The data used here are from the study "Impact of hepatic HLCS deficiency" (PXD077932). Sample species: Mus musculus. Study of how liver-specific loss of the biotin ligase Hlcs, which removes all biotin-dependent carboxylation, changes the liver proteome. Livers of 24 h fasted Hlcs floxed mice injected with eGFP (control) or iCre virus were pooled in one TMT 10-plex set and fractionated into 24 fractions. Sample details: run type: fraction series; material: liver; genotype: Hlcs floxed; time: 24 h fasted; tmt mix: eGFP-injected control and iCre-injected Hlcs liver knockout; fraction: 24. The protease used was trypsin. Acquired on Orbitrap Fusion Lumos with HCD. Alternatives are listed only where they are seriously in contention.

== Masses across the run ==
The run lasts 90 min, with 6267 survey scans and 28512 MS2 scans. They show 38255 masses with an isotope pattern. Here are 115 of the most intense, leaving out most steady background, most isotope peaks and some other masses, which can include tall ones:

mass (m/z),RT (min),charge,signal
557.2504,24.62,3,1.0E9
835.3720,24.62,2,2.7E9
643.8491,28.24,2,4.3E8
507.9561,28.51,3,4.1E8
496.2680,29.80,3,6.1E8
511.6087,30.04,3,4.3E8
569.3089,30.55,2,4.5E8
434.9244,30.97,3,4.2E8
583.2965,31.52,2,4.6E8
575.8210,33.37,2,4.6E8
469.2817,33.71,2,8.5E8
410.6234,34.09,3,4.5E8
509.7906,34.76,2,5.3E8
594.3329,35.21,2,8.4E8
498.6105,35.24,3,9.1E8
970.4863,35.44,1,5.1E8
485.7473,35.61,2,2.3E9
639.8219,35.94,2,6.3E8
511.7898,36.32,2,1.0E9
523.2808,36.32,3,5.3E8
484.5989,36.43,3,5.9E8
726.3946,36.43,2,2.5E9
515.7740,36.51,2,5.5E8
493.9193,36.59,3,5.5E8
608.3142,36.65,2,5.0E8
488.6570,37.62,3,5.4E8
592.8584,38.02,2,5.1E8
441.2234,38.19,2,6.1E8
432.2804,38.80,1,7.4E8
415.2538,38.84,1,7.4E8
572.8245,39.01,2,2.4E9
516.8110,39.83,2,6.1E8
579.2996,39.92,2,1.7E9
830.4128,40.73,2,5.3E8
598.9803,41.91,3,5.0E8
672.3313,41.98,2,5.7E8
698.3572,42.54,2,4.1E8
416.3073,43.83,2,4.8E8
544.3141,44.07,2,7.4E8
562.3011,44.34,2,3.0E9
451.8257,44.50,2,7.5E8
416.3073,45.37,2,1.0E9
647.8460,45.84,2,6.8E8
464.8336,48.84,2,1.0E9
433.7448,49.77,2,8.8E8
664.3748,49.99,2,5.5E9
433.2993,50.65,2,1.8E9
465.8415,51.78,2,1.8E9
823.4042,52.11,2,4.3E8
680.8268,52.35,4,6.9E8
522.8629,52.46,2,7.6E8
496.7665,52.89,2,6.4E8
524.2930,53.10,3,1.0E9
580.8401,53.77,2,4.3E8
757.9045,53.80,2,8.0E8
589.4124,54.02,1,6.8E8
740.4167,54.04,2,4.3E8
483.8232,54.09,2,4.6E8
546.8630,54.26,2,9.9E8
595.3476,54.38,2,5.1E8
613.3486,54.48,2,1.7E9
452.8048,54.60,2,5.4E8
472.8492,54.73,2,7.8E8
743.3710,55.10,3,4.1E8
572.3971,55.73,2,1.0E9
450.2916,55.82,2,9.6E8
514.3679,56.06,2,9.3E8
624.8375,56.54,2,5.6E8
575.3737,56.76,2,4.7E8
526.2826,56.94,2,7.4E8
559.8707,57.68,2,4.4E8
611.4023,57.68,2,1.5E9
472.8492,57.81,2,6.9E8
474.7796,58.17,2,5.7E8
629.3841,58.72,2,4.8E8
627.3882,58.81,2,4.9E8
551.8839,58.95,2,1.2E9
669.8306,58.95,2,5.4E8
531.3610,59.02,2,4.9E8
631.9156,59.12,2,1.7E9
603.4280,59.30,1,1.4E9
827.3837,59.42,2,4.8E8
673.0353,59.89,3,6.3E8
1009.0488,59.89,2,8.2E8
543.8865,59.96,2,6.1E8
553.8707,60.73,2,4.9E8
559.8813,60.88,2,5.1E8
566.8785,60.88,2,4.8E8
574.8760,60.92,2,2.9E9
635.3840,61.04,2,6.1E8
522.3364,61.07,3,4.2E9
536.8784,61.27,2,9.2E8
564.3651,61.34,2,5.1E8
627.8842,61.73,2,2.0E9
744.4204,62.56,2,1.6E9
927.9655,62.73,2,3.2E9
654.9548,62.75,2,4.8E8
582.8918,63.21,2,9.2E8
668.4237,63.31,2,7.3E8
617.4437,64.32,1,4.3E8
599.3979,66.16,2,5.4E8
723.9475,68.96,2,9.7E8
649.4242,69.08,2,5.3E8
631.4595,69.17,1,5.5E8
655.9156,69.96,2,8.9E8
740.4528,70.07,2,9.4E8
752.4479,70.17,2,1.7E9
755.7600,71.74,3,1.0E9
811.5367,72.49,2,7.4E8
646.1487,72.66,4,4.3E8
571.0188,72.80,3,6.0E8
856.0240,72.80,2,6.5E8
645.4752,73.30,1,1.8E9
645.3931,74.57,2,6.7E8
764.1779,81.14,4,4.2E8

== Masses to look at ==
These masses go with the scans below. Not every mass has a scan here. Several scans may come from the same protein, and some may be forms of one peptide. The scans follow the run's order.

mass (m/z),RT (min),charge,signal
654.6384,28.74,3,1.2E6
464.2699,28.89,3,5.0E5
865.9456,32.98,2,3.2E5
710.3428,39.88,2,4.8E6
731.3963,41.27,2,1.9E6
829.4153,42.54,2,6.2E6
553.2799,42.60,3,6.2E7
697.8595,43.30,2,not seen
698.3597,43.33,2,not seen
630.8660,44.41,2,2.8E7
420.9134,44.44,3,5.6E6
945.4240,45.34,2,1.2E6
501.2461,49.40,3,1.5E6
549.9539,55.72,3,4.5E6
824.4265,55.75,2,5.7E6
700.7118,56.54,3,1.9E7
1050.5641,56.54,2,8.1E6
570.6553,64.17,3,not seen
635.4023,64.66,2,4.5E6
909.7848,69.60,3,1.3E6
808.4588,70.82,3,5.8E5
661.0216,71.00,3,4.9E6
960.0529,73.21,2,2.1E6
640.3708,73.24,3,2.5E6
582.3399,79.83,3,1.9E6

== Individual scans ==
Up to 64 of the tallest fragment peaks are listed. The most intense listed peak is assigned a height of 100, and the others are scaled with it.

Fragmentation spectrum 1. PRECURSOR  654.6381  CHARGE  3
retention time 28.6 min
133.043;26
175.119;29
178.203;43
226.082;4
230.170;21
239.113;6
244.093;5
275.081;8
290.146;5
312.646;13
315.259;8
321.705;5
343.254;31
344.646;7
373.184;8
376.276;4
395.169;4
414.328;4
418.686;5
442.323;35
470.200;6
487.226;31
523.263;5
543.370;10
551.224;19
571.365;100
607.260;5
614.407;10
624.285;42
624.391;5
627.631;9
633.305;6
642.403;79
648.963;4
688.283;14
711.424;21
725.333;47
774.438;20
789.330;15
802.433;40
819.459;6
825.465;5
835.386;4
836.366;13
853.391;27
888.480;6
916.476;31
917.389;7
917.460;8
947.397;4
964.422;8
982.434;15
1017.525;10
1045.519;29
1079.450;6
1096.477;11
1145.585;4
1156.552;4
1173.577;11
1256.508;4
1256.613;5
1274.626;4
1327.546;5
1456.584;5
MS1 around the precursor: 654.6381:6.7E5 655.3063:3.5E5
Top candidate: (tmt)-LVEAC(cam)NEQTHNM(ox)DR 0.99
Peaks accounted for:
| m/z | ion |
|---|---|
| 133.043 | Imm-C(cam) |
| 175.119 | y1 |
| 226.082 | internal NE-H2O |
| 230.170 | whole tag |
| 239.113 | internal TH |
| 244.093 | internal NE |
| 275.081 | internal C(cam)N |
| 290.146 | y2 |
| 312.646 | y5-CH4SO++ |
| 315.259 | a1 |
| 343.254 | b1 |
| 344.646 | y5++ |
| 373.184 | y3-CH4SO |
| 395.169 | y6++ |
| 414.328 | a2 |
| 442.323 | b2 |
| 487.226 | y4-CH4SO |
| 543.370 | a3 |
| 551.224 | y4 |
| 571.365 | b3 |
| 614.407 | a4 |
| 624.285 | y5-CH4SO |
| 624.391 | b4-H2O |
| 633.305 | p-CH4SO+++ |
| 642.403 | b4 |
| 648.963 | p-NH3+++ |
| 688.283 | y5 |
| 725.333 | y6-CH4SO |
| 774.438 | a5 |
| 789.330 | y6 |
| 802.433 | b5 |
| 853.391 | y7-CH4SO |
| 888.480 | a6 |
| 916.476 | b6 |
| 917.389 | y7 |
| 982.434 | y8-CH4SO |
| 1017.525 | a7 |
| 1045.519 | b7 |
| 1096.477 | y9-CH4SO |
| 1145.585 | a8 |
| 1156.552 | b8-NH3 |
| 1173.577 | b8 |
| 1256.508 | y10-CH4SO |
| 1256.613 | b9-H2O |
| 1274.626 | b9 |
| 1327.546 | y11-CH4SO |
| 1456.584 | y12-CH4SO |

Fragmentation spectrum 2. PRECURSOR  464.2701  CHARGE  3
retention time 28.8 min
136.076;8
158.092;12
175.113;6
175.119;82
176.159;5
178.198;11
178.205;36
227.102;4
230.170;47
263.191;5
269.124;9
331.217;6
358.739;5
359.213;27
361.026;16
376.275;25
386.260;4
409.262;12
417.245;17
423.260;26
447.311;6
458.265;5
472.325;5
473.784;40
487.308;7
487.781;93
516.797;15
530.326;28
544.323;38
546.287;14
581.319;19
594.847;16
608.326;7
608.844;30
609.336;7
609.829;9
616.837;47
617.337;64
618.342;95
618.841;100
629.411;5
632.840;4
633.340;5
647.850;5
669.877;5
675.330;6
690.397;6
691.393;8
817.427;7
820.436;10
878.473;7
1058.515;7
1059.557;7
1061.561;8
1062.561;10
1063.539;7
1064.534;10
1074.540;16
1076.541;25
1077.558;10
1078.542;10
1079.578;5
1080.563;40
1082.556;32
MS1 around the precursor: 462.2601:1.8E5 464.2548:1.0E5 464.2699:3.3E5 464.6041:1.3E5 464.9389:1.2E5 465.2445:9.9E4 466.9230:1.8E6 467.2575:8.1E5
Top candidate: (tmt)-EK(tmt)EELER 0.90; (tmt)-EK(tmt)EEELR 0.05
More than one peptide fits the precursor and some of the fragments.
Peaks accounted for (top candidate):
| m/z | ion |
|---|---|
| 158.092 | y1-NH3 |
| 175.119 | y1 |
| 230.170 | whole tag |
| 331.217 | a1 |
| 358.739 | b2++ |
| 359.213 | b1 |
| 417.245 | y3 |
| 423.260 | b3++ |
| 458.265 | p-H2O+++ |
| 487.781 | b4++ |
| 516.797 | y6++ |
| 544.323 | b5++ |
| 546.287 | y4 |
| 608.844 | b6++ |
| 675.330 | y5 |

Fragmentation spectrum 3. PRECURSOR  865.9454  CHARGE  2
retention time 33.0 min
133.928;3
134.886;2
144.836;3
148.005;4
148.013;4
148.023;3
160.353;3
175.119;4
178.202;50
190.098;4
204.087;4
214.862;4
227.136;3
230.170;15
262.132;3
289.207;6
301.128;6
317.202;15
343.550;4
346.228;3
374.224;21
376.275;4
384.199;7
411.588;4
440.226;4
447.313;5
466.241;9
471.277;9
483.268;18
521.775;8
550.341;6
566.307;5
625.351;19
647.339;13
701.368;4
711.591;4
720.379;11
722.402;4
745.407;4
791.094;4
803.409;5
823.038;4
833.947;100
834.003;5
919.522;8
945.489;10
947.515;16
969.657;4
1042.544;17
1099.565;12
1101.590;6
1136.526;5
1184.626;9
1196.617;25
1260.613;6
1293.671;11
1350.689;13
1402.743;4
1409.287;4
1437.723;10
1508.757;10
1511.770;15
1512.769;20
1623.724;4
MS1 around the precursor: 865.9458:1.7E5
Top candidate: (tmt)-SGPPGPPGAPGM(ox)PPGGR 0.99
Peaks accounted for:
| m/z | ion |
|---|---|
| 175.119 | y1 |
| 230.170 | whole tag |
| 289.207 | a1 |
| 317.202 | b1 |
| 346.228 | a2 |
| 374.224 | b2 |
| 466.241 | y5-NH3 |
| 471.277 | b3 |
| 483.268 | y5 |
| 566.307 | y6-CH4SO |
| 625.351 | b5 |
| 720.379 | y8-CH4SO |
| 722.402 | b6 |
| 833.947 | p-CH4SO++ |
| 919.522 | a9 |
| 945.489 | y11-CH4SO |
| 947.515 | b9 |
| 1042.544 | y12-CH4SO |
| 1099.565 | y13-CH4SO |
| 1101.590 | b11 |
| 1184.626 | b12-CH4SO |
| 1196.617 | y14-CH4SO |
| 1260.613 | y14 |
| 1293.671 | y15-CH4SO |
| 1350.689 | y16-CH4SO |

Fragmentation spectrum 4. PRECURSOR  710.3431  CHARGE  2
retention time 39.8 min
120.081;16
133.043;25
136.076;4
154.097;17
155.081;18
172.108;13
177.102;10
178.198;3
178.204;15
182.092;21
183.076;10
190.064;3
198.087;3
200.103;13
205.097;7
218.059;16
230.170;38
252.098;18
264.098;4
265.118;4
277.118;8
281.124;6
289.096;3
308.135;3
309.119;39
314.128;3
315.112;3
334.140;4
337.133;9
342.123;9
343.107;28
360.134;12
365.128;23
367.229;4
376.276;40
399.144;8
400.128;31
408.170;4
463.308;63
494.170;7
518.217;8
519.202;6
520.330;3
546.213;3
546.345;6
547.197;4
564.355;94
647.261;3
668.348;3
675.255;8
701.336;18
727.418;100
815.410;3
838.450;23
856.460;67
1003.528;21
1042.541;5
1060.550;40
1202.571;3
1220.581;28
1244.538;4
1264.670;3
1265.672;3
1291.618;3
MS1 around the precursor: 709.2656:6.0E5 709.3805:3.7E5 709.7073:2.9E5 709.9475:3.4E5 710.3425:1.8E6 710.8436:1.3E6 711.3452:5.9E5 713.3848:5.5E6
Top candidate: QAC(cam)GFEYTSK(tmt) 0.99
Peaks accounted for:
| m/z | ion |
|---|---|
| 120.081 | Imm-F |
| 133.043 | Imm-C(cam) |
| 136.076 | Imm-Y |
| 172.108 | a2 |
| 177.102 | internal GF-CO |
| 182.092 | b2-H2O |
| 183.076 | b2-NH3 |
| 190.064 | internal C(cam)G-CO |
| 200.103 | b2 |
| 205.097 | internal GF |
| 218.059 | internal C(cam)G |
| 230.170 | whole tag |
| 265.118 | internal YT |
| 277.118 | internal FE |
| 289.096 | internal AC(cam)G |
| 334.140 | internal GFE |
| 342.123 | b3-H2O |
| 343.107 | b3-NH3 |
| 360.134 | b3 |
| 365.128 | internal C(cam)GF |
| 376.276 | y1 |
| 399.144 | b4-H2O |
| 400.128 | b4-NH3 |
| 463.308 | y2 |
| 494.170 | internal C(cam)GFE |
| 546.213 | b5-H2O |
| 546.345 | y3-H2O |
| 547.197 | b5-NH3 |
| 564.355 | y3 |
| 675.255 | b6-H2O |
| 701.336 | p-H2O++ |
| 727.418 | y4 |
| 838.450 | y5-H2O |
| 856.460 | y5 |
| 1003.528 | y6 |
| 1042.541 | y7-H2O |
| 1060.550 | y7 |
| 1202.571 | y8-H2O |
| 1220.581 | y8 |
| 1291.618 | y9 |

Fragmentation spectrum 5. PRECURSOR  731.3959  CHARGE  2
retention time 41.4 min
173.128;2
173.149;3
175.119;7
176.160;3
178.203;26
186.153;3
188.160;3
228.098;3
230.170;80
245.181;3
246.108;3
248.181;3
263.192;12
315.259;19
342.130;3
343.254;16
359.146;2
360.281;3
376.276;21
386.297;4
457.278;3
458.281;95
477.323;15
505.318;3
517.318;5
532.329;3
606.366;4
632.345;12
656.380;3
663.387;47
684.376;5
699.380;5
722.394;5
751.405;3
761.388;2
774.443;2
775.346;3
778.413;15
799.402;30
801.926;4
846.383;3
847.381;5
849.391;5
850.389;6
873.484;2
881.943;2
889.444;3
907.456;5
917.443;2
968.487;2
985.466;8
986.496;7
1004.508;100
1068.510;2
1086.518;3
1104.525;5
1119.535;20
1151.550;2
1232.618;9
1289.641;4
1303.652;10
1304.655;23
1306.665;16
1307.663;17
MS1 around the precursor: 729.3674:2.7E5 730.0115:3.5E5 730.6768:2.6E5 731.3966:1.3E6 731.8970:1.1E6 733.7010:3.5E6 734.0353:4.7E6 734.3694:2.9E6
Top candidate: (tmt)-IDPEDGETK(tmt) 0.99
Peaks accounted for:
| m/z | ion |
|---|---|
| 230.170 | whole tag |
| 315.259 | a1 |
| 342.130 | internal DPE |
| 343.254 | b1 |
| 376.276 | y1 |
| 458.281 | b2 |
| 477.323 | y2 |
| 606.366 | y3 |
| 656.380 | a4 |
| 663.387 | y4 |
| 684.376 | b4 |
| 722.394 | p-H2O++ |
| 761.388 | y5-NH3 |
| 778.413 | y5 |
| 799.402 | b5 |
| 889.444 | y6-H2O |
| 907.456 | y6 |
| 985.466 | b7 |
| 986.496 | y7-H2O |
| 1004.508 | y7 |
| 1068.510 | b8-H2O |
| 1086.518 | b8 |
| 1119.535 | y8 |

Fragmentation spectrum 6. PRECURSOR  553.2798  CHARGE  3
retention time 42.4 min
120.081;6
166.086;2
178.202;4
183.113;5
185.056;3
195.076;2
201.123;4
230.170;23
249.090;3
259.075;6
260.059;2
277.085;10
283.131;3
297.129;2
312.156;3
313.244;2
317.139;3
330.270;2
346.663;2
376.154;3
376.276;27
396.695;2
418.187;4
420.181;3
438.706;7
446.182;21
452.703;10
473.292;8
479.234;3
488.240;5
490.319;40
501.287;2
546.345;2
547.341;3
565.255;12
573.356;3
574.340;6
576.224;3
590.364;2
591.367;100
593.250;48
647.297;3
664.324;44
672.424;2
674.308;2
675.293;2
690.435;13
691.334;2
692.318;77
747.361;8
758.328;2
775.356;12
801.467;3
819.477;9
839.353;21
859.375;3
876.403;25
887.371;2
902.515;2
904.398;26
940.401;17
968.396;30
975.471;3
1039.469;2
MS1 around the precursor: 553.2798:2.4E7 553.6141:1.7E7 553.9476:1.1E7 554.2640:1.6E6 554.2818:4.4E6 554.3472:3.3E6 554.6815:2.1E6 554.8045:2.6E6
Top candidate: RC(cam)EFVM(ox)EVTNK(tmt) 0.99
Peaks accounted for:
| m/z | ion |
|---|---|
| 120.081 | Imm-F |
| 183.113 | internal VT-H2O |
| 201.123 | internal VT |
| 230.170 | whole tag |
| 249.090 | internal M(ox)E-CO |
| 259.075 | internal M(ox)E-H2O |
| 277.085 | internal M(ox)E |
| 297.129 | b4++ |
| 317.139 | b2 |
| 346.663 | b5++ |
| 376.154 | internal VM(ox)E |
| 376.276 | y1 |
| 418.187 | a3 |
| 420.181 | b6++ |
| 446.182 | b3 |
| 473.292 | y2-NH3 |
| 490.319 | y2 |
| 565.255 | a4 |
| 573.356 | y3-H2O |
| 574.340 | y3-NH3 |
| 576.224 | b4-NH3 |
| 591.367 | y3 |
| 593.250 | b4 |
| 664.324 | a5 |
| 672.424 | y4-H2O |
| 674.308 | b5-H2O |
| 675.293 | b5-NH3 |
| 690.435 | y4 |
| 692.318 | b5 |
| 775.356 | b6-CH4SO |
| 801.467 | y5-H2O |
| 819.477 | y5 |
| 839.353 | b6 |
| 902.515 | y6-CH4SO |
| 904.398 | b7-CH4SO |
| 940.401 | a7 |
| 968.396 | b7 |

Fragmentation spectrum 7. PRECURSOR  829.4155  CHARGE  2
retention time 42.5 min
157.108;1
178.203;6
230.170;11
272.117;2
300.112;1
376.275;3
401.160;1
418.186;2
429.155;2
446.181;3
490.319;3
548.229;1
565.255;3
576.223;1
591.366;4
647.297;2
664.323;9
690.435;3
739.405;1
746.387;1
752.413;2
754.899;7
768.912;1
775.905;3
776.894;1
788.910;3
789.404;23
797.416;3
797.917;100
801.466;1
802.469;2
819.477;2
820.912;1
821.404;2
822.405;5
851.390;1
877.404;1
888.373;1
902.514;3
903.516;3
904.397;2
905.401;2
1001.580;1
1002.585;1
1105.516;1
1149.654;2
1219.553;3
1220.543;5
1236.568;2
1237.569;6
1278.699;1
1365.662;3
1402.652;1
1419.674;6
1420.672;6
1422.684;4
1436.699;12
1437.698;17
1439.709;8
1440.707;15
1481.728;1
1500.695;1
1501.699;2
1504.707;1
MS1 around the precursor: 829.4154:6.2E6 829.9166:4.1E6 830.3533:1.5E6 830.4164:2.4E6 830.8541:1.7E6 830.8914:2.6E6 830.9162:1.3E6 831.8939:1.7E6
The same neutral mass as scan 6, at another charge and at about the same time. Recurring here: scan 6's b3, y1, y2, y3, y4 and y5.
Top candidate: RC(cam)EFVM(ox)EVTNK(tmt) 0.90
Peaks accounted for:
| m/z | ion |
|---|---|
| 230.170 | whole tag |
| 300.112 | b2-NH3 |
| 376.275 | y1 |
| 418.186 | a3 |
| 429.155 | b3-NH3 |
| 446.181 | b3 |
| 490.319 | y2 |
| 576.223 | b4-NH3 |
| 591.366 | y3 |
| 690.435 | y4 |
| 797.416 | p-CH4SO++ |
| 801.466 | y5-H2O |
| 819.477 | y5 |
| 902.514 | y6-CH4SO |
| 904.397 | b7-CH4SO |
| 905.401 | b7-CH4SO isotope |
| 1001.580 | y7-CH4SO |

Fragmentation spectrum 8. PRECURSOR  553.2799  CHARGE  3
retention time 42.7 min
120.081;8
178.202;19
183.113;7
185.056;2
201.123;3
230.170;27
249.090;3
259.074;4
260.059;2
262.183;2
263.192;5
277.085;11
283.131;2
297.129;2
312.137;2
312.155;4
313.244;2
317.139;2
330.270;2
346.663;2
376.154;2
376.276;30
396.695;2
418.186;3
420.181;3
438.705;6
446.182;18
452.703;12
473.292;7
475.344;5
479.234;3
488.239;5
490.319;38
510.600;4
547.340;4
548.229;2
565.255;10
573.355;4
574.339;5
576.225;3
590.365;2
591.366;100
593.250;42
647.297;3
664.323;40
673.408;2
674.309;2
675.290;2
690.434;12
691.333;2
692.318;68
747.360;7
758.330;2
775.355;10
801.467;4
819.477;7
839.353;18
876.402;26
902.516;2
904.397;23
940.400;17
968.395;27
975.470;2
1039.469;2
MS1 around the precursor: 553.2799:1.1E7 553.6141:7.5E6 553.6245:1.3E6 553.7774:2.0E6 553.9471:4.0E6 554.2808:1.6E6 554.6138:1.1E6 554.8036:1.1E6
The same precursor as scan 6 and at about the same time. Shared peaks include that scan's b6, b6++, b7, y1, y2, y3, y4 and y5.
Top candidate: RC(cam)EFVM(ox)EVTNK(tmt) 0.99
Peaks accounted for:
| m/z | ion |
|---|---|
| 120.081 | Imm-F |
| 183.113 | internal VT-H2O |
| 201.123 | internal VT |
| 230.170 | whole tag |
| 249.090 | internal M(ox)E-CO |
| 259.074 | internal M(ox)E-H2O |
| 277.085 | internal M(ox)E |
| 297.129 | b4++ |
| 317.139 | b2 |
| 346.663 | b5++ |
| 376.154 | internal VM(ox)E |
| 376.276 | y1 |
| 418.186 | a3 |
| 420.181 | b6++ |
| 446.182 | b3 |
| 473.292 | y2-NH3 |
| 490.319 | y2 |
| 565.255 | a4 |
| 573.355 | y3-H2O |
| 574.339 | y3-NH3 |
| 576.225 | b4-NH3 |
| 591.366 | y3 |
| 593.250 | b4 |
| 664.323 | a5 |
| 673.408 | y4-NH3 |
| 674.309 | b5-H2O |
| 675.290 | b5-NH3 |
| 690.434 | y4 |
| 692.318 | b5 |
| 775.355 | b6-CH4SO |
| 801.467 | y5-H2O |
| 819.477 | y5 |
| 839.353 | b6 |
| 902.516 | y6-CH4SO |
| 904.397 | b7-CH4SO |
| 940.400 | a7 |
| 968.395 | b7 |

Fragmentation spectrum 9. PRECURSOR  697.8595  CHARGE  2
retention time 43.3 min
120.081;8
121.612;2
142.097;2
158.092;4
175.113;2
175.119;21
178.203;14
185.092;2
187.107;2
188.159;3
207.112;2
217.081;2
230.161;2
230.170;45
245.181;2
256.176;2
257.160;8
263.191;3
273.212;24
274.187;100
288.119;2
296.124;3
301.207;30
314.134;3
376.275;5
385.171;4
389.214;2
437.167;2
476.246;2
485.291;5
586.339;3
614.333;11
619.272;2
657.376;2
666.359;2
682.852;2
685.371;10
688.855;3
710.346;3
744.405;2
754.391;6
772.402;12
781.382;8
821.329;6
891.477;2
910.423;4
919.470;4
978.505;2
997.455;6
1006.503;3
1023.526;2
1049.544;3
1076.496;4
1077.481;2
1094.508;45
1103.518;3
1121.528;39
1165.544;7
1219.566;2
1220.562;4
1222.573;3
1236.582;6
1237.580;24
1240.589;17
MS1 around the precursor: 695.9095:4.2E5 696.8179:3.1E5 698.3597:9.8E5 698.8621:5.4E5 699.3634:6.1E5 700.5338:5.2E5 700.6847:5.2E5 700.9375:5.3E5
Top candidate: (tmt)-APSEASFSDVR 0.99
Peaks accounted for:
| m/z | ion |
|---|---|
| 120.081 | Imm-F |
| 158.092 | y1-NH3 |
| 175.119 | y1 |
| 185.092 | internal PS |
| 217.081 | internal SE |
| 230.170 | whole tag |
| 256.176 | y2-H2O |
| 257.160 | y2-NH3 |
| 273.212 | a1 |
| 274.187 | y2 |
| 288.119 | internal SEA |
| 296.124 | internal PSE-H2O |
| 301.207 | b1 |
| 314.134 | internal PSE |
| 385.171 | internal PSEA |
| 389.214 | y3 |
| 437.167 | internal SFSD |
| 476.246 | y4 |
| 485.291 | b3 |
| 586.339 | a4 |
| 614.333 | b4 |
| 619.272 | internal PSEASF |
| 657.376 | a5 |
| 685.371 | b5 |
| 688.855 | p-H2O++ |
| 710.346 | y6 |
| 744.405 | a6 |
| 754.391 | b6-H2O |
| 772.402 | b6 |
| 781.382 | y7 |
| 891.477 | a7 |
| 910.423 | y8 |
| 919.470 | b7 |
| 978.505 | a8 |
| 997.455 | y9 |
| 1006.503 | b8 |
| 1076.496 | y10-H2O |
| 1077.481 | y10-NH3 |
| 1094.508 | y10 |
| 1103.518 | b9-H2O |
| 1121.528 | b9 |

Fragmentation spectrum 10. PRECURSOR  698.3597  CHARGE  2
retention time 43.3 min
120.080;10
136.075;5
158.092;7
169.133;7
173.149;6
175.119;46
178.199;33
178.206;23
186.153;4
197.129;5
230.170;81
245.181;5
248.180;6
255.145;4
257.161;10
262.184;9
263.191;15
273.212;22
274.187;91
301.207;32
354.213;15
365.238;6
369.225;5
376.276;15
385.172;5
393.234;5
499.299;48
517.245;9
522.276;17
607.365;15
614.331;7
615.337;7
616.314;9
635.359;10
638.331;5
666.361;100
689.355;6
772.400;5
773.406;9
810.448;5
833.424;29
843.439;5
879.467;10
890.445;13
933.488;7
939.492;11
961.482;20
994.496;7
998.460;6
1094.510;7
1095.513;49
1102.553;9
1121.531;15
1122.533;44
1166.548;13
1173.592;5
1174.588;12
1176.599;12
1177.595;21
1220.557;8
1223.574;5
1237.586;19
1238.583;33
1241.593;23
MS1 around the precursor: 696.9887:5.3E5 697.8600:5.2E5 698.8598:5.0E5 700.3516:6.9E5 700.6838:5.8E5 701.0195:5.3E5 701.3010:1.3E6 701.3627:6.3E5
Top candidate: (tmt)-APSEASFSDVR isolated at M+1 0.85; (tmt)-YEIM(ox)DGAPVR 0.10
More than one peptide fits the precursor and some of the fragments.
Peaks accounted for (top candidate):
| m/z | ion |
|---|---|
| 120.080 | Imm-F |
| 158.092 | y1-NH3 |
| 175.119 | y1 |
| 230.170 | whole tag |
| 257.161 | y2-NH3 |
| 273.212 | a1 |
| 274.187 | y2 |
| 301.207 | b1 |
| 385.172 | internal PSEA |
| 614.331 | b4 |
| 615.337 | b4 isotope |
| 772.400 | b6 |
| 773.406 | b6 isotope |
| 1094.510 | y10 |
| 1095.513 | y10 isotope |
| 1121.531 | b9 |
| 1122.533 | b9 isotope |

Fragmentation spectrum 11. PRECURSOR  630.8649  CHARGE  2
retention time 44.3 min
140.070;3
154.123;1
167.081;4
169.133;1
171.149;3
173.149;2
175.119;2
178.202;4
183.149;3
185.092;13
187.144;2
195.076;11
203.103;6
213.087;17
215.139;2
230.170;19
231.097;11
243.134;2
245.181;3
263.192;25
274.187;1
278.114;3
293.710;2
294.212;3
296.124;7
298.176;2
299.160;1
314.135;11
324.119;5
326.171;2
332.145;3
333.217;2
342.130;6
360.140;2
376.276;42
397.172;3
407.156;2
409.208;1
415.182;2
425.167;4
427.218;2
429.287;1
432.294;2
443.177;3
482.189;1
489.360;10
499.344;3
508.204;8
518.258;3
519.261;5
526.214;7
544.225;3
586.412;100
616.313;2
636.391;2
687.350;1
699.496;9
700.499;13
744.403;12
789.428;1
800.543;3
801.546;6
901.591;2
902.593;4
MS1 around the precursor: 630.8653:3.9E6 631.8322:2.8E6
Top candidate: ETETTLPIK(tmt) 0.99
Peaks accounted for:
| m/z | ion |
|---|---|
| 187.144 | internal TL-CO |
| 203.103 | a2 |
| 213.087 | b2-H2O |
| 215.139 | internal TL |
| 230.170 | whole tag |
| 231.097 | b2 |
| 332.145 | a3 |
| 342.130 | b3-H2O |
| 360.140 | b3 |
| 376.276 | y1 |
| 443.177 | b4-H2O |
| 489.360 | y2 |
| 544.225 | b5-H2O |
| 586.412 | y3 |
| 699.496 | y4 |
| 800.543 | y5 |
| 901.591 | y6 |

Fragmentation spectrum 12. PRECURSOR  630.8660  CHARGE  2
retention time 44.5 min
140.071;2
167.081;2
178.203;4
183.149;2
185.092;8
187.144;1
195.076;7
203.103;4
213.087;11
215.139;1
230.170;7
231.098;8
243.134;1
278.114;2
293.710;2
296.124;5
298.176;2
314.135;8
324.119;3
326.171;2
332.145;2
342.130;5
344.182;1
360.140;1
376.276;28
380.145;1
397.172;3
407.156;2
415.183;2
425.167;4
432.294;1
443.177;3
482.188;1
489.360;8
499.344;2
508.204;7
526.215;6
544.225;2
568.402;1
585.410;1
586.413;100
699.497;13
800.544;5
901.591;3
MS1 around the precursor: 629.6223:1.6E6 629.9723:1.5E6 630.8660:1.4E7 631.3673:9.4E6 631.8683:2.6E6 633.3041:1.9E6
The same precursor as scan 11 and at about the same time. Recurring here: that scan's b2, b3, y1, y2, y3, y4, y5 and y6.
Top candidate: ETETTLPIK(tmt) 0.99
Peaks accounted for:
| m/z | ion |
|---|---|
| 187.144 | internal TL-CO |
| 203.103 | a2 |
| 213.087 | b2-H2O |
| 215.139 | internal TL |
| 230.170 | whole tag |
| 231.098 | b2 |
| 332.145 | a3 |
| 342.130 | b3-H2O |
| 360.140 | b3 |
| 376.276 | y1 |
| 443.177 | b4-H2O |
| 489.360 | y2 |
| 544.225 | b5-H2O |
| 568.402 | y3-H2O |
| 586.413 | y3 |
| 699.497 | y4 |
| 800.544 | y5 |
| 901.591 | y6 |

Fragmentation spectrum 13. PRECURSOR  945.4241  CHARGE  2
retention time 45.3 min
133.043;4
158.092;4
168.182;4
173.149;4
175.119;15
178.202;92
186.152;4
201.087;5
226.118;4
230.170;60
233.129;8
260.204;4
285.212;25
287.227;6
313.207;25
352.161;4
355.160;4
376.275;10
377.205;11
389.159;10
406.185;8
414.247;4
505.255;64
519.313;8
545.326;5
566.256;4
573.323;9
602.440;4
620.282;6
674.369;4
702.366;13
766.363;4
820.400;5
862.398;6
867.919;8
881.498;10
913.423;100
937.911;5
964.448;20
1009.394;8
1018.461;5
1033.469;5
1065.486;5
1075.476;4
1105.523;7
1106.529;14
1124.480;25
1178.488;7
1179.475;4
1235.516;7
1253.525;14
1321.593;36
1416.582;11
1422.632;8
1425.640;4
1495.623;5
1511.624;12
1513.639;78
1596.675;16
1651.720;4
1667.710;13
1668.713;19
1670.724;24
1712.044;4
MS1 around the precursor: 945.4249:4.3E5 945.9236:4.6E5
Top candidate: (tmt)-M(ox)PYEC(cam)GSSLDVC(cam)AR 0.99
Peaks accounted for:
| m/z | ion |
|---|---|
| 133.043 | Imm-C(cam) |
| 158.092 | y1-NH3 |
| 175.119 | y1 |
| 230.170 | whole tag |
| 377.205 | b1 |
| 389.159 | y3-NH3 |
| 406.185 | y3 |
| 505.255 | y4 |
| 573.323 | b3-CH4SO |
| 620.282 | y5 |
| 702.366 | b4-CH4SO |
| 766.363 | b4 |
| 820.400 | y7 |
| 862.398 | b5-CH4SO |
| 913.423 | p-CH4SO++ |
| 964.448 | y9 |
| 1124.480 | y10 |
| 1235.516 | y11-H2O |
| 1253.525 | y11 |
| 1321.593 | b10-CH4SO |
| 1416.582 | y12 |
| 1495.623 | y13-H2O |
| 1513.639 | y13 |
| 1651.720 | b13-CH4SO |

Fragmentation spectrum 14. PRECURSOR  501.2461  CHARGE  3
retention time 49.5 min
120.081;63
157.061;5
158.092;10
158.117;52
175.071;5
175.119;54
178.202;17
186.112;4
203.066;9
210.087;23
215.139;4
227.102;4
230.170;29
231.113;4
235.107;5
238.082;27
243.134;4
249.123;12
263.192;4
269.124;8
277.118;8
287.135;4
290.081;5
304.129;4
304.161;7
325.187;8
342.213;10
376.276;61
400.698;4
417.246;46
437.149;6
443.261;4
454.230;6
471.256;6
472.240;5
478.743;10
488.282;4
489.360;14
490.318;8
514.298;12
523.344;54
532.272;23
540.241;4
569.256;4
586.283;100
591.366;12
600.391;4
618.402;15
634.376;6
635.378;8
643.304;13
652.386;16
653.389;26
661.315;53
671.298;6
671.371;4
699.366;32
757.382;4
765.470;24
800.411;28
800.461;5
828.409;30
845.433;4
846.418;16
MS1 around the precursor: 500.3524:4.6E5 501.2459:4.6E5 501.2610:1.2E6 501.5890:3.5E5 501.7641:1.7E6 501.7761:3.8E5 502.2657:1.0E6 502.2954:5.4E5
Top candidate: C(cam)EFVM(ox)EVTNK(tmt) 0.45
Peaks accounted for:
| m/z | ion |
|---|---|
| 120.081 | Imm-F |
| 230.170 | whole tag |
| 290.081 | b2 |
| 376.276 | y1 |
| 437.149 | b3 |
| 490.318 | y2 |
| 591.366 | y3 |

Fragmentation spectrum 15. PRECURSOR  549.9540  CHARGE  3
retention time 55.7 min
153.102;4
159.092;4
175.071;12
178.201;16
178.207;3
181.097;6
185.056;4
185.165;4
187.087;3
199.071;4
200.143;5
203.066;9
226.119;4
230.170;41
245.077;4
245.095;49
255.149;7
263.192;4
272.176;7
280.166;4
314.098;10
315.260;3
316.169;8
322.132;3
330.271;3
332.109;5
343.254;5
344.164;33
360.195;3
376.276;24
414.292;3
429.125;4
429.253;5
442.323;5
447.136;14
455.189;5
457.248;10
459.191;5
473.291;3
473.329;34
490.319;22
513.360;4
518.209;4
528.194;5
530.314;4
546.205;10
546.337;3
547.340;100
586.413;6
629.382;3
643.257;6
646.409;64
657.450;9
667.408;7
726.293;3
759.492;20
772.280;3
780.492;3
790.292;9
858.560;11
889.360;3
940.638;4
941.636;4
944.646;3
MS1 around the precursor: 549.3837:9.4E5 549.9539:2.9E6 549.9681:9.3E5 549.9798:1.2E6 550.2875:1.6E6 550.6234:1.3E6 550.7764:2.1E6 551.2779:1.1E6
Top candidate: DSEDVPM(ox)VLVGNK(tmt) 0.99
Peaks accounted for:
| m/z | ion |
|---|---|
| 175.071 | a2 |
| 185.056 | b2-H2O |
| 203.066 | b2 |
| 230.170 | whole tag |
| 245.077 | internal ED |
| 245.095 | internal PM(ox) |
| 314.098 | b3-H2O |
| 332.109 | b3 |
| 344.164 | internal VPM(ox) |
| 360.195 | internal M(ox)VL |
| 376.276 | y1 |
| 429.125 | b4-H2O |
| 447.136 | b4 |
| 457.248 | internal PM(ox)VL |
| 459.191 | internal DVPM(ox) |
| 473.291 | y2-NH3 |
| 490.319 | y2 |
| 518.209 | a5 |
| 528.194 | b5-H2O |
| 530.314 | y3-NH3 |
| 546.205 | b5 |
| 547.340 | y3 |
| 629.382 | y4-NH3 |
| 643.257 | b6 |
| 646.409 | y4 |
| 726.293 | b7-CH4SO |
| 759.492 | y5 |
| 772.280 | b7-H2O |
| 790.292 | b7 |
| 858.560 | y6 |
| 889.360 | b8 |

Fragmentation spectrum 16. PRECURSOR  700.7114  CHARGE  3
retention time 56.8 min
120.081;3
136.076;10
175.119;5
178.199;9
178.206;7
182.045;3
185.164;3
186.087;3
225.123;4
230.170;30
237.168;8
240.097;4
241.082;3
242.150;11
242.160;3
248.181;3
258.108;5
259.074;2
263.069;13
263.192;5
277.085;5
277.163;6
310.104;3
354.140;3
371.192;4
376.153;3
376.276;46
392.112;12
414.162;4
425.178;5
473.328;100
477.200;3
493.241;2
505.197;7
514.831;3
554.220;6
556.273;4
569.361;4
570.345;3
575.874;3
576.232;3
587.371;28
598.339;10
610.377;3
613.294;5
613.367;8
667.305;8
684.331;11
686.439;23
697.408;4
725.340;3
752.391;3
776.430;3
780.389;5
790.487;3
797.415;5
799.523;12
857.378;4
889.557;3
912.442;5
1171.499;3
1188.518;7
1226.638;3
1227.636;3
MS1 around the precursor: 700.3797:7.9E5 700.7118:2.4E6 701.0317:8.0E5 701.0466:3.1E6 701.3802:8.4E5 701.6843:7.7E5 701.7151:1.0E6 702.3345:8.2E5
Top candidate: LQEQNAIDM(ox)EIIVNPK(tmt) 0.99
Peaks accounted for:
| m/z | ion |
|---|---|
| 186.087 | internal NA |
| 225.123 | b2-NH3 |
| 230.170 | whole tag |
| 237.168 | y2++ |
| 240.097 | internal QE-H2O |
| 242.150 | b2 |
| 258.108 | internal QE |
| 259.074 | internal M(ox)E-H2O |
| 263.069 | internal DM(ox) |
| 277.085 | internal M(ox)E |
| 371.192 | b3 |
| 376.153 | internal IDM(ox) |
| 376.276 | y1 |
| 392.112 | internal DM(ox)E |
| 473.328 | y2 |
| 505.197 | internal IDM(ox)E |
| 569.361 | y3-H2O |
| 570.345 | y3-NH3 |
| 587.371 | y3 |
| 613.294 | b5 |
| 667.305 | b6-NH3 |
| 684.331 | b6 |
| 686.439 | y4 |
| 780.389 | b7-NH3 |
| 797.415 | b7 |
| 799.523 | y5 |
| 912.442 | b8 |
| 1171.499 | b10-NH3 |
| 1188.518 | b10 |

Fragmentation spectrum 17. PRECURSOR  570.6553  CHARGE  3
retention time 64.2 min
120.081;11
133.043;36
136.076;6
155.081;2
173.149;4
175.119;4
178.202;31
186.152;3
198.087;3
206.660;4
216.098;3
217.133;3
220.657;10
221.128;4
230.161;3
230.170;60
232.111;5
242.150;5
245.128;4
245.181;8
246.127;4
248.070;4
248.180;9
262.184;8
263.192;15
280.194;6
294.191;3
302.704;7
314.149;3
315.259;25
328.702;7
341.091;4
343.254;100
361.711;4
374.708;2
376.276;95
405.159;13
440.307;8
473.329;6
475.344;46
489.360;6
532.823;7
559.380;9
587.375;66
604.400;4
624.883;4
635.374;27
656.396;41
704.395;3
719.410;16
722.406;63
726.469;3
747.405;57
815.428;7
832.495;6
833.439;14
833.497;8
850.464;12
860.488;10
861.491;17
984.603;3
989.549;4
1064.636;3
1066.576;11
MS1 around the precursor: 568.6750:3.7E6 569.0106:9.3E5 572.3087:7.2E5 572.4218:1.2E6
Top candidate: (tmt)-IPFC(cam)LQSC(cam)VK(tmt) 0.99
Peaks accounted for:
| m/z | ion |
|---|---|
| 120.081 | Imm-F |
| 133.043 | Imm-C(cam) |
| 198.087 | internal QS-H2O |
| 216.098 | internal QS |
| 217.133 | internal PF-CO |
| 230.170 | whole tag |
| 242.150 | internal LQ |
| 245.128 | internal PF |
| 248.070 | internal SC(cam) |
| 315.259 | a1 |
| 343.254 | b1 |
| 361.711 | y4++ |
| 376.276 | y1 |
| 405.159 | internal PFC(cam) |
| 440.307 | b2 |
| 475.344 | y2 |
| 559.380 | a3 |
| 587.375 | b3 |
| 635.374 | y3 |
| 704.395 | y4-H2O |
| 719.410 | a4 |
| 722.406 | y4 |
| 747.405 | b4 |
| 832.495 | a5 |
| 833.439 | y5-NH3 |
| 850.464 | y5 |
| 860.488 | b5 |

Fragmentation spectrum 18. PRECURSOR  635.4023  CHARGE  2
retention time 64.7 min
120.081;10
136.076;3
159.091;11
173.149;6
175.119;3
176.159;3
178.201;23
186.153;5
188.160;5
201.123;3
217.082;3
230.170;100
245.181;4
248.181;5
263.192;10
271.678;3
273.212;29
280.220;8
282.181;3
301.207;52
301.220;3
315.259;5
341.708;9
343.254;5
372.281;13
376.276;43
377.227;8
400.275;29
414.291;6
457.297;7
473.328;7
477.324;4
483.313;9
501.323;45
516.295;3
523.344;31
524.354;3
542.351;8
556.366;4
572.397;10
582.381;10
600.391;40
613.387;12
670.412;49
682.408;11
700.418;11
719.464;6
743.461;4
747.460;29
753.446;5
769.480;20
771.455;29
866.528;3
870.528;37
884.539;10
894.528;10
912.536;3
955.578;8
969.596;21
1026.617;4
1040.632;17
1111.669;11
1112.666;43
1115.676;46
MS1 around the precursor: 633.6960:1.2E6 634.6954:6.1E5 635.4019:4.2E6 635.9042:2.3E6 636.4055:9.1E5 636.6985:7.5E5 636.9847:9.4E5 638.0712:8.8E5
Top candidate: (tmt)-AVTVFFK(tmt) 0.99
Peaks accounted for:
| m/z | ion |
|---|---|
| 120.081 | Imm-F |
| 201.123 | internal VT |
| 230.170 | whole tag |
| 273.212 | a1 |
| 301.207 | b1 |
| 372.281 | a2 |
| 376.276 | y1 |
| 400.275 | b2 |
| 473.328 | a3 |
| 483.313 | b3-H2O |
| 501.323 | b3 |
| 523.344 | y2 |
| 572.397 | a4 |
| 582.381 | b4-H2O |
| 600.391 | b4 |
| 670.412 | y3 |
| 719.464 | a5 |
| 747.460 | b5 |
| 769.480 | y4 |
| 866.528 | a6 |
| 870.528 | y5 |
| 894.528 | b6 |
| 969.596 | y6 |

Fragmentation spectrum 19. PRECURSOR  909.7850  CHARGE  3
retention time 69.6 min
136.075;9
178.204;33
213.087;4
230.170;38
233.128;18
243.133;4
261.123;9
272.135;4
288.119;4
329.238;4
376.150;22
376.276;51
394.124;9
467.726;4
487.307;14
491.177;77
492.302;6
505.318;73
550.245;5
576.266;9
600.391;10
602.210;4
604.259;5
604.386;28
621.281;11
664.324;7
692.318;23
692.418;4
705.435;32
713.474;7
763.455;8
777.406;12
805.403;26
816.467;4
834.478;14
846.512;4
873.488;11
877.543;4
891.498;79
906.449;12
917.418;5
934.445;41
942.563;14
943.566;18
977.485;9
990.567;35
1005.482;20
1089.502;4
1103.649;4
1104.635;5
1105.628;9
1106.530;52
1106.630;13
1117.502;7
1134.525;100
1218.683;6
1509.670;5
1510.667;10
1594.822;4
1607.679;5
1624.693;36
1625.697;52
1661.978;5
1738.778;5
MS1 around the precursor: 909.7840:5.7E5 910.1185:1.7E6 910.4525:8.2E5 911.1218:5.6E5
Top candidate: RDFMAALEAEPYDDIVGETVEK(tmt) 0.99
Peaks accounted for:
| m/z | ion |
|---|---|
| 136.075 | Imm-Y |
| 230.170 | whole tag |
| 233.128 | internal PY-CO |
| 243.133 | internal LE |
| 261.123 | internal PY |
| 272.135 | b2 |
| 288.119 | internal GET |
| 376.150 | internal PYD |
| 376.276 | y1 |
| 394.124 | internal YDD |
| 467.726 | b8++ |
| 487.307 | y2-H2O |
| 491.177 | internal PYDD |
| 505.318 | y2 |
| 550.245 | b4 |
| 604.259 | b5-NH3 |
| 604.386 | y3 |
| 621.281 | b5 |
| 664.324 | a6 |
| 692.318 | b6 |
| 705.435 | y4 |
| 777.406 | a7 |
| 805.403 | b7 |
| 816.467 | y5-H2O |
| 834.478 | y5 |
| 873.488 | y6-H2O |
| 891.498 | y6 |
| 906.449 | a8 |
| 917.418 | b8-NH3 |
| 934.445 | b8 |
| 977.485 | a9 |
| 990.567 | y7 |
| 1005.482 | b9 |
| 1103.649 | y8 |
| 1106.530 | a10 |
| 1117.502 | b10-NH3 |
| 1134.525 | b10 |
| 1218.683 | y9 |
| 1509.670 | b13 |
| 1607.679 | b14-NH3 |
| 1624.693 | b14 |
| 1625.697 | b14 isotope |

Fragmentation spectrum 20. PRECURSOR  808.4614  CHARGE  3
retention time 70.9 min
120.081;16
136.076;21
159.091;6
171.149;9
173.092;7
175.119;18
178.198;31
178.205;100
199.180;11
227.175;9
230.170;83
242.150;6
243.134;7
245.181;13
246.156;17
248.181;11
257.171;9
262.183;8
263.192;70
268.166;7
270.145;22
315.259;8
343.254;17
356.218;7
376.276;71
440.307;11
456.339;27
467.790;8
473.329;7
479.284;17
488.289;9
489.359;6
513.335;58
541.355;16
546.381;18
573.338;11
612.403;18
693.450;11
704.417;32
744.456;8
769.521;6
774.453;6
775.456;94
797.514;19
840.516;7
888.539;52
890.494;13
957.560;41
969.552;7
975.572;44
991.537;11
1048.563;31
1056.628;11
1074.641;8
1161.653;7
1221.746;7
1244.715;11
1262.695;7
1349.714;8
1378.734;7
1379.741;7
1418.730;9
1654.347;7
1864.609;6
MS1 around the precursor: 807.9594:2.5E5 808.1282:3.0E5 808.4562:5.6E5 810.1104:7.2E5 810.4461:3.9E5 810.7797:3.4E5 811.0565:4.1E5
Top candidate: (tmt)-PLTYAISVSTLGTDYVHK(tmt) 0.98
Peaks accounted for:
| m/z | ion |
|---|---|
| 136.076 | Imm-Y |
| 230.170 | whole tag |
| 257.171 | y2++ |
| 376.276 | y1 |
| 440.307 | b2 |
| 513.335 | y2 |
| 541.355 | b3 |
| 612.403 | y3 |
| 704.417 | b4 |
| 775.456 | b5 |
| 888.539 | b6 |
| 890.494 | y5 |
| 957.560 | b7-H2O |
| 975.572 | b7 |
| 991.537 | y6 |
| 1048.563 | y7 |
| 1056.628 | b8-H2O |
| 1074.641 | b8 |
| 1244.715 | b10-H2O |

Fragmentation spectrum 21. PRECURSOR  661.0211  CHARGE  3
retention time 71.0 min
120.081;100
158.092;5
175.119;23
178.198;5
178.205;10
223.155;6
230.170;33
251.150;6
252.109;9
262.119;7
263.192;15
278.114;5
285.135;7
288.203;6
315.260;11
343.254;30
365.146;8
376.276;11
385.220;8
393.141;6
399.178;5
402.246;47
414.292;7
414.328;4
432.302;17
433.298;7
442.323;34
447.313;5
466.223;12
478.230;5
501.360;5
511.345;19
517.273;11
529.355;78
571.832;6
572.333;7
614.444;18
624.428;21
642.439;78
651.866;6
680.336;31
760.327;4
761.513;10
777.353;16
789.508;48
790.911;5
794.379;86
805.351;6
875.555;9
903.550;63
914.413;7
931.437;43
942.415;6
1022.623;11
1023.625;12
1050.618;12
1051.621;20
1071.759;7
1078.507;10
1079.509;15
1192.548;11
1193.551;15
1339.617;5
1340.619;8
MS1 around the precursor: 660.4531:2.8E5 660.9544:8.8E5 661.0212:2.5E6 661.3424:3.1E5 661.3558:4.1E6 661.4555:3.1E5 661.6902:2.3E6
Top candidate: (tmt)-LVSLFNFHNYDNLR 0.99
Peaks accounted for:
| m/z | ion |
|---|---|
| 120.081 | Imm-F |
| 158.092 | y1-NH3 |
| 175.119 | y1 |
| 230.170 | whole tag |
| 252.109 | internal HN |
| 262.119 | internal FN |
| 278.114 | internal NY |
| 285.135 | internal FH |
| 288.203 | y2 |
| 315.260 | a1 |
| 343.254 | b1 |
| 385.220 | y3-NH3 |
| 393.141 | internal NYD |
| 399.178 | internal NFH |
| 402.246 | y3 |
| 414.328 | a2 |
| 442.323 | b2 |
| 466.223 | y7++ |
| 501.360 | a3 |
| 511.345 | b3-H2O |
| 517.273 | y4 |
| 529.355 | b3 |
| 614.444 | a4 |
| 624.428 | b4-H2O |
| 642.439 | b4 |
| 680.336 | y5 |
| 761.513 | a5 |
| 777.353 | y6-NH3 |
| 789.508 | b5 |
| 794.379 | y6 |
| 875.555 | a6 |
| 903.550 | b6 |
| 914.413 | y7-NH3 |
| 931.437 | y7 |
| 1022.623 | a7 |
| 1023.625 | a7 isotope |
| 1050.618 | b7 |
| 1078.507 | y8 |
| 1192.548 | y9 |
| 1193.551 | y9 isotope |
| 1339.617 | y10 |

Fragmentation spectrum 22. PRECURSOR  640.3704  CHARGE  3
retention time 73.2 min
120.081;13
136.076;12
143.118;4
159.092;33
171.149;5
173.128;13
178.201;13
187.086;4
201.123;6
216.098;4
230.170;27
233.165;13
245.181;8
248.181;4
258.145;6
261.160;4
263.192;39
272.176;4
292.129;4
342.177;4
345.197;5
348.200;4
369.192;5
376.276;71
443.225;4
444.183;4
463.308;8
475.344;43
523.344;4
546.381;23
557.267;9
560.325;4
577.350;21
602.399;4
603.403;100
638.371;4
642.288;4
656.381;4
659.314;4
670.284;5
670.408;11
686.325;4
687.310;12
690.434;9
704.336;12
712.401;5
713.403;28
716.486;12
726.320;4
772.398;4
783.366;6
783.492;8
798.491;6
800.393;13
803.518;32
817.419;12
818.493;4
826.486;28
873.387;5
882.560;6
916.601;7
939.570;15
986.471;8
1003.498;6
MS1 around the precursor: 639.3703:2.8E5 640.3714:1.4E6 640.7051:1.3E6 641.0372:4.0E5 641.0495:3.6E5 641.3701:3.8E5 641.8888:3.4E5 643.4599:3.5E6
Top candidate: IFNTNNLWISLGAVK(tmt) 0.99
Peaks accounted for:
| m/z | ion |
|---|---|
| 120.081 | Imm-F |
| 159.092 | Imm-W |
| 173.128 | internal IS-CO |
| 201.123 | internal IS |
| 216.098 | internal NT |
| 230.170 | whole tag |
| 233.165 | a2 |
| 258.145 | internal SLG |
| 261.160 | b2 |
| 342.177 | internal NNL |
| 376.276 | y1 |
| 443.225 | internal TNNL |
| 444.183 | internal NTNN |
| 475.344 | y2 |
| 546.381 | y3 |
| 603.403 | y4 |
| 686.325 | b6-H2O |
| 687.310 | b6-NH3 |
| 704.336 | b6 |
| 716.486 | y5 |
| 800.393 | b7-NH3 |
| 803.518 | y6 |
| 817.419 | b7 |
| 916.601 | y7 |
| 986.471 | b8-NH3 |
| 1003.498 | b8 |

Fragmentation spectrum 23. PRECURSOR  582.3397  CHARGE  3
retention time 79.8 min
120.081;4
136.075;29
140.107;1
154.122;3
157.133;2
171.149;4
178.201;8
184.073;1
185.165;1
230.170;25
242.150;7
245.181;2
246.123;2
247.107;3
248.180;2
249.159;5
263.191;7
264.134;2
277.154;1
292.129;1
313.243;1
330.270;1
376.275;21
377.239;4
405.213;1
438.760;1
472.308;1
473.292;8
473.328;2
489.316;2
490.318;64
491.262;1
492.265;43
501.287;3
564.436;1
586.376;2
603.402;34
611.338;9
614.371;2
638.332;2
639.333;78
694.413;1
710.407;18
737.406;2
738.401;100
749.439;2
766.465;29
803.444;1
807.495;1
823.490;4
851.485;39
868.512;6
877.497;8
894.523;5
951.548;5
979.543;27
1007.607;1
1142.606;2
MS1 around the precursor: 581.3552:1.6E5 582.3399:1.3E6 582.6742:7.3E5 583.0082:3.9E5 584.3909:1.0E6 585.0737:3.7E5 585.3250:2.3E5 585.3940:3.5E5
Top candidate: (tmt)-FDFVLQYLNK(tmt) 0.99
Peaks accounted for:
| m/z | ion |
|---|---|
| 120.081 | Imm-F |
| 136.075 | Imm-Y |
| 230.170 | whole tag |
| 242.150 | internal LQ |
| 249.159 | internal YL-CO |
| 264.134 | internal QY-CO |
| 277.154 | internal YL |
| 292.129 | internal QY |
| 376.275 | y1 |
| 377.239 | b1 |
| 405.213 | internal LQY |
| 472.308 | y2-H2O |
| 473.292 | y2-NH3 |
| 490.318 | y2 |
| 492.265 | b2 |
| 586.376 | y3-NH3 |
| 603.402 | y3 |
| 611.338 | a3 |
| 639.333 | b3 |
| 710.407 | a4 |
| 738.401 | b4 |
| 749.439 | y4-NH3 |
| 766.465 | y4 |
| 823.490 | a5 |
| 851.485 | b5 |
| 877.497 | y5-NH3 |
| 894.523 | y5 |
| 951.548 | a6 |
| 979.543 | b6 |
| 1007.607 | y6 |
| 1142.606 | b7 |

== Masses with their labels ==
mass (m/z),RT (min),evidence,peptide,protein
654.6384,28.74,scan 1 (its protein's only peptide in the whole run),(tmt)-LVEAC(cam)NEQTHNM(ox)DR,Mtmr9 (rests on one peptide)
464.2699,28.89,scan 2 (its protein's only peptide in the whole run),(tmt)-EK(tmt)EELER,Cadps (or a close relative) (rests on one peptide)
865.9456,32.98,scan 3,(tmt)-SGPPGPPGAPGM(ox)PPGGR,Khsrp
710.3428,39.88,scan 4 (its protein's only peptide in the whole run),QAC(cam)GFEYTSK(tmt),Cul1 (rests on one peptide)
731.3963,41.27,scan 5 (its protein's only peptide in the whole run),(tmt)-IDPEDGETK(tmt),Ighv14-2 (rests on one peptide)
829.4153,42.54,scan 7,RC(cam)EFVM(ox)EVTNK(tmt),Ugp2
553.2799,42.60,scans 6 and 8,RC(cam)EFVM(ox)EVTNK(tmt),Ugp2
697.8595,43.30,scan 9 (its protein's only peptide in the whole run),(tmt)-APSEASFSDVR,Cog3 (rests on one peptide)
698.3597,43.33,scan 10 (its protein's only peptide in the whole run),(tmt)-APSEASFSDVR isolated at M+1,Cog3 (rests on one peptide)
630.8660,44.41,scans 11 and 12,ETETTLPIK(tmt),Map4
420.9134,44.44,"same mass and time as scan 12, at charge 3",ETETTLPIK(tmt),Map4
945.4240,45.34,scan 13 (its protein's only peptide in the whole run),(tmt)-M(ox)PYEC(cam)GSSLDVC(cam)AR,C7 (rests on one peptide)
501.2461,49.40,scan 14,C(cam)EFVM(ox)EVTNK(tmt) (only a guess),"Ugp2, if the peptide is right"
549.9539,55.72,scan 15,DSEDVPM(ox)VLVGNK(tmt),Kras
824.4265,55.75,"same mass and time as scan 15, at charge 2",DSEDVPM(ox)VLVGNK(tmt),Kras
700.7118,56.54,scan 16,LQEQNAIDM(ox)EIIVNPK(tmt),Ugp2
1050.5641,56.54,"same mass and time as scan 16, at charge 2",LQEQNAIDM(ox)EIIVNPK(tmt),Ugp2
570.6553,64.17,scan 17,(tmt)-IPFC(cam)LQSC(cam)VK(tmt),Gls2
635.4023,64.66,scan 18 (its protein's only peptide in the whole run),(tmt)-AVTVFFK(tmt),Slc16a7 (rests on one peptide)
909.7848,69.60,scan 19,RDFMAALEAEPYDDIVGETVEK(tmt),Map4
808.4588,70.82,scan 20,(tmt)-PLTYAISVSTLGTDYVHK(tmt),Gls2
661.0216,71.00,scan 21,(tmt)-LVSLFNFHNYDNLR,Gls2
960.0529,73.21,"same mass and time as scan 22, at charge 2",IFNTNNLWISLGAVK(tmt),Ugp2
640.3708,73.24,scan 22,IFNTNNLWISLGAVK(tmt),Ugp2
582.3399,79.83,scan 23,(tmt)-FDFVLQYLNK(tmt),Gls2

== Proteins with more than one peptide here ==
- Scans 6, 7, 8, 16 and 22: 3 peptides of UTP--glucose-1-phosphate uridylyltransferase (Ugp2, Q91ZJ5). These scans cover residues 275-285, 326-340 and 342-357 of its 508 residues. Scan 14 may belong here too.
- Scans 11, 12 and 19: 2 peptides of Microtubule-associated protein 4 (Map4, P27546). These scans cover residues 23-44 and 348-356 of its 1125 residues.
- Scans 17, 20, 21 and 23: 4 peptides of Glutaminase liver isoform, mitochondrial (Gls2, Q571F8). These scans cover residues 213-240, 288-297 and 454-467 of its 602 residues.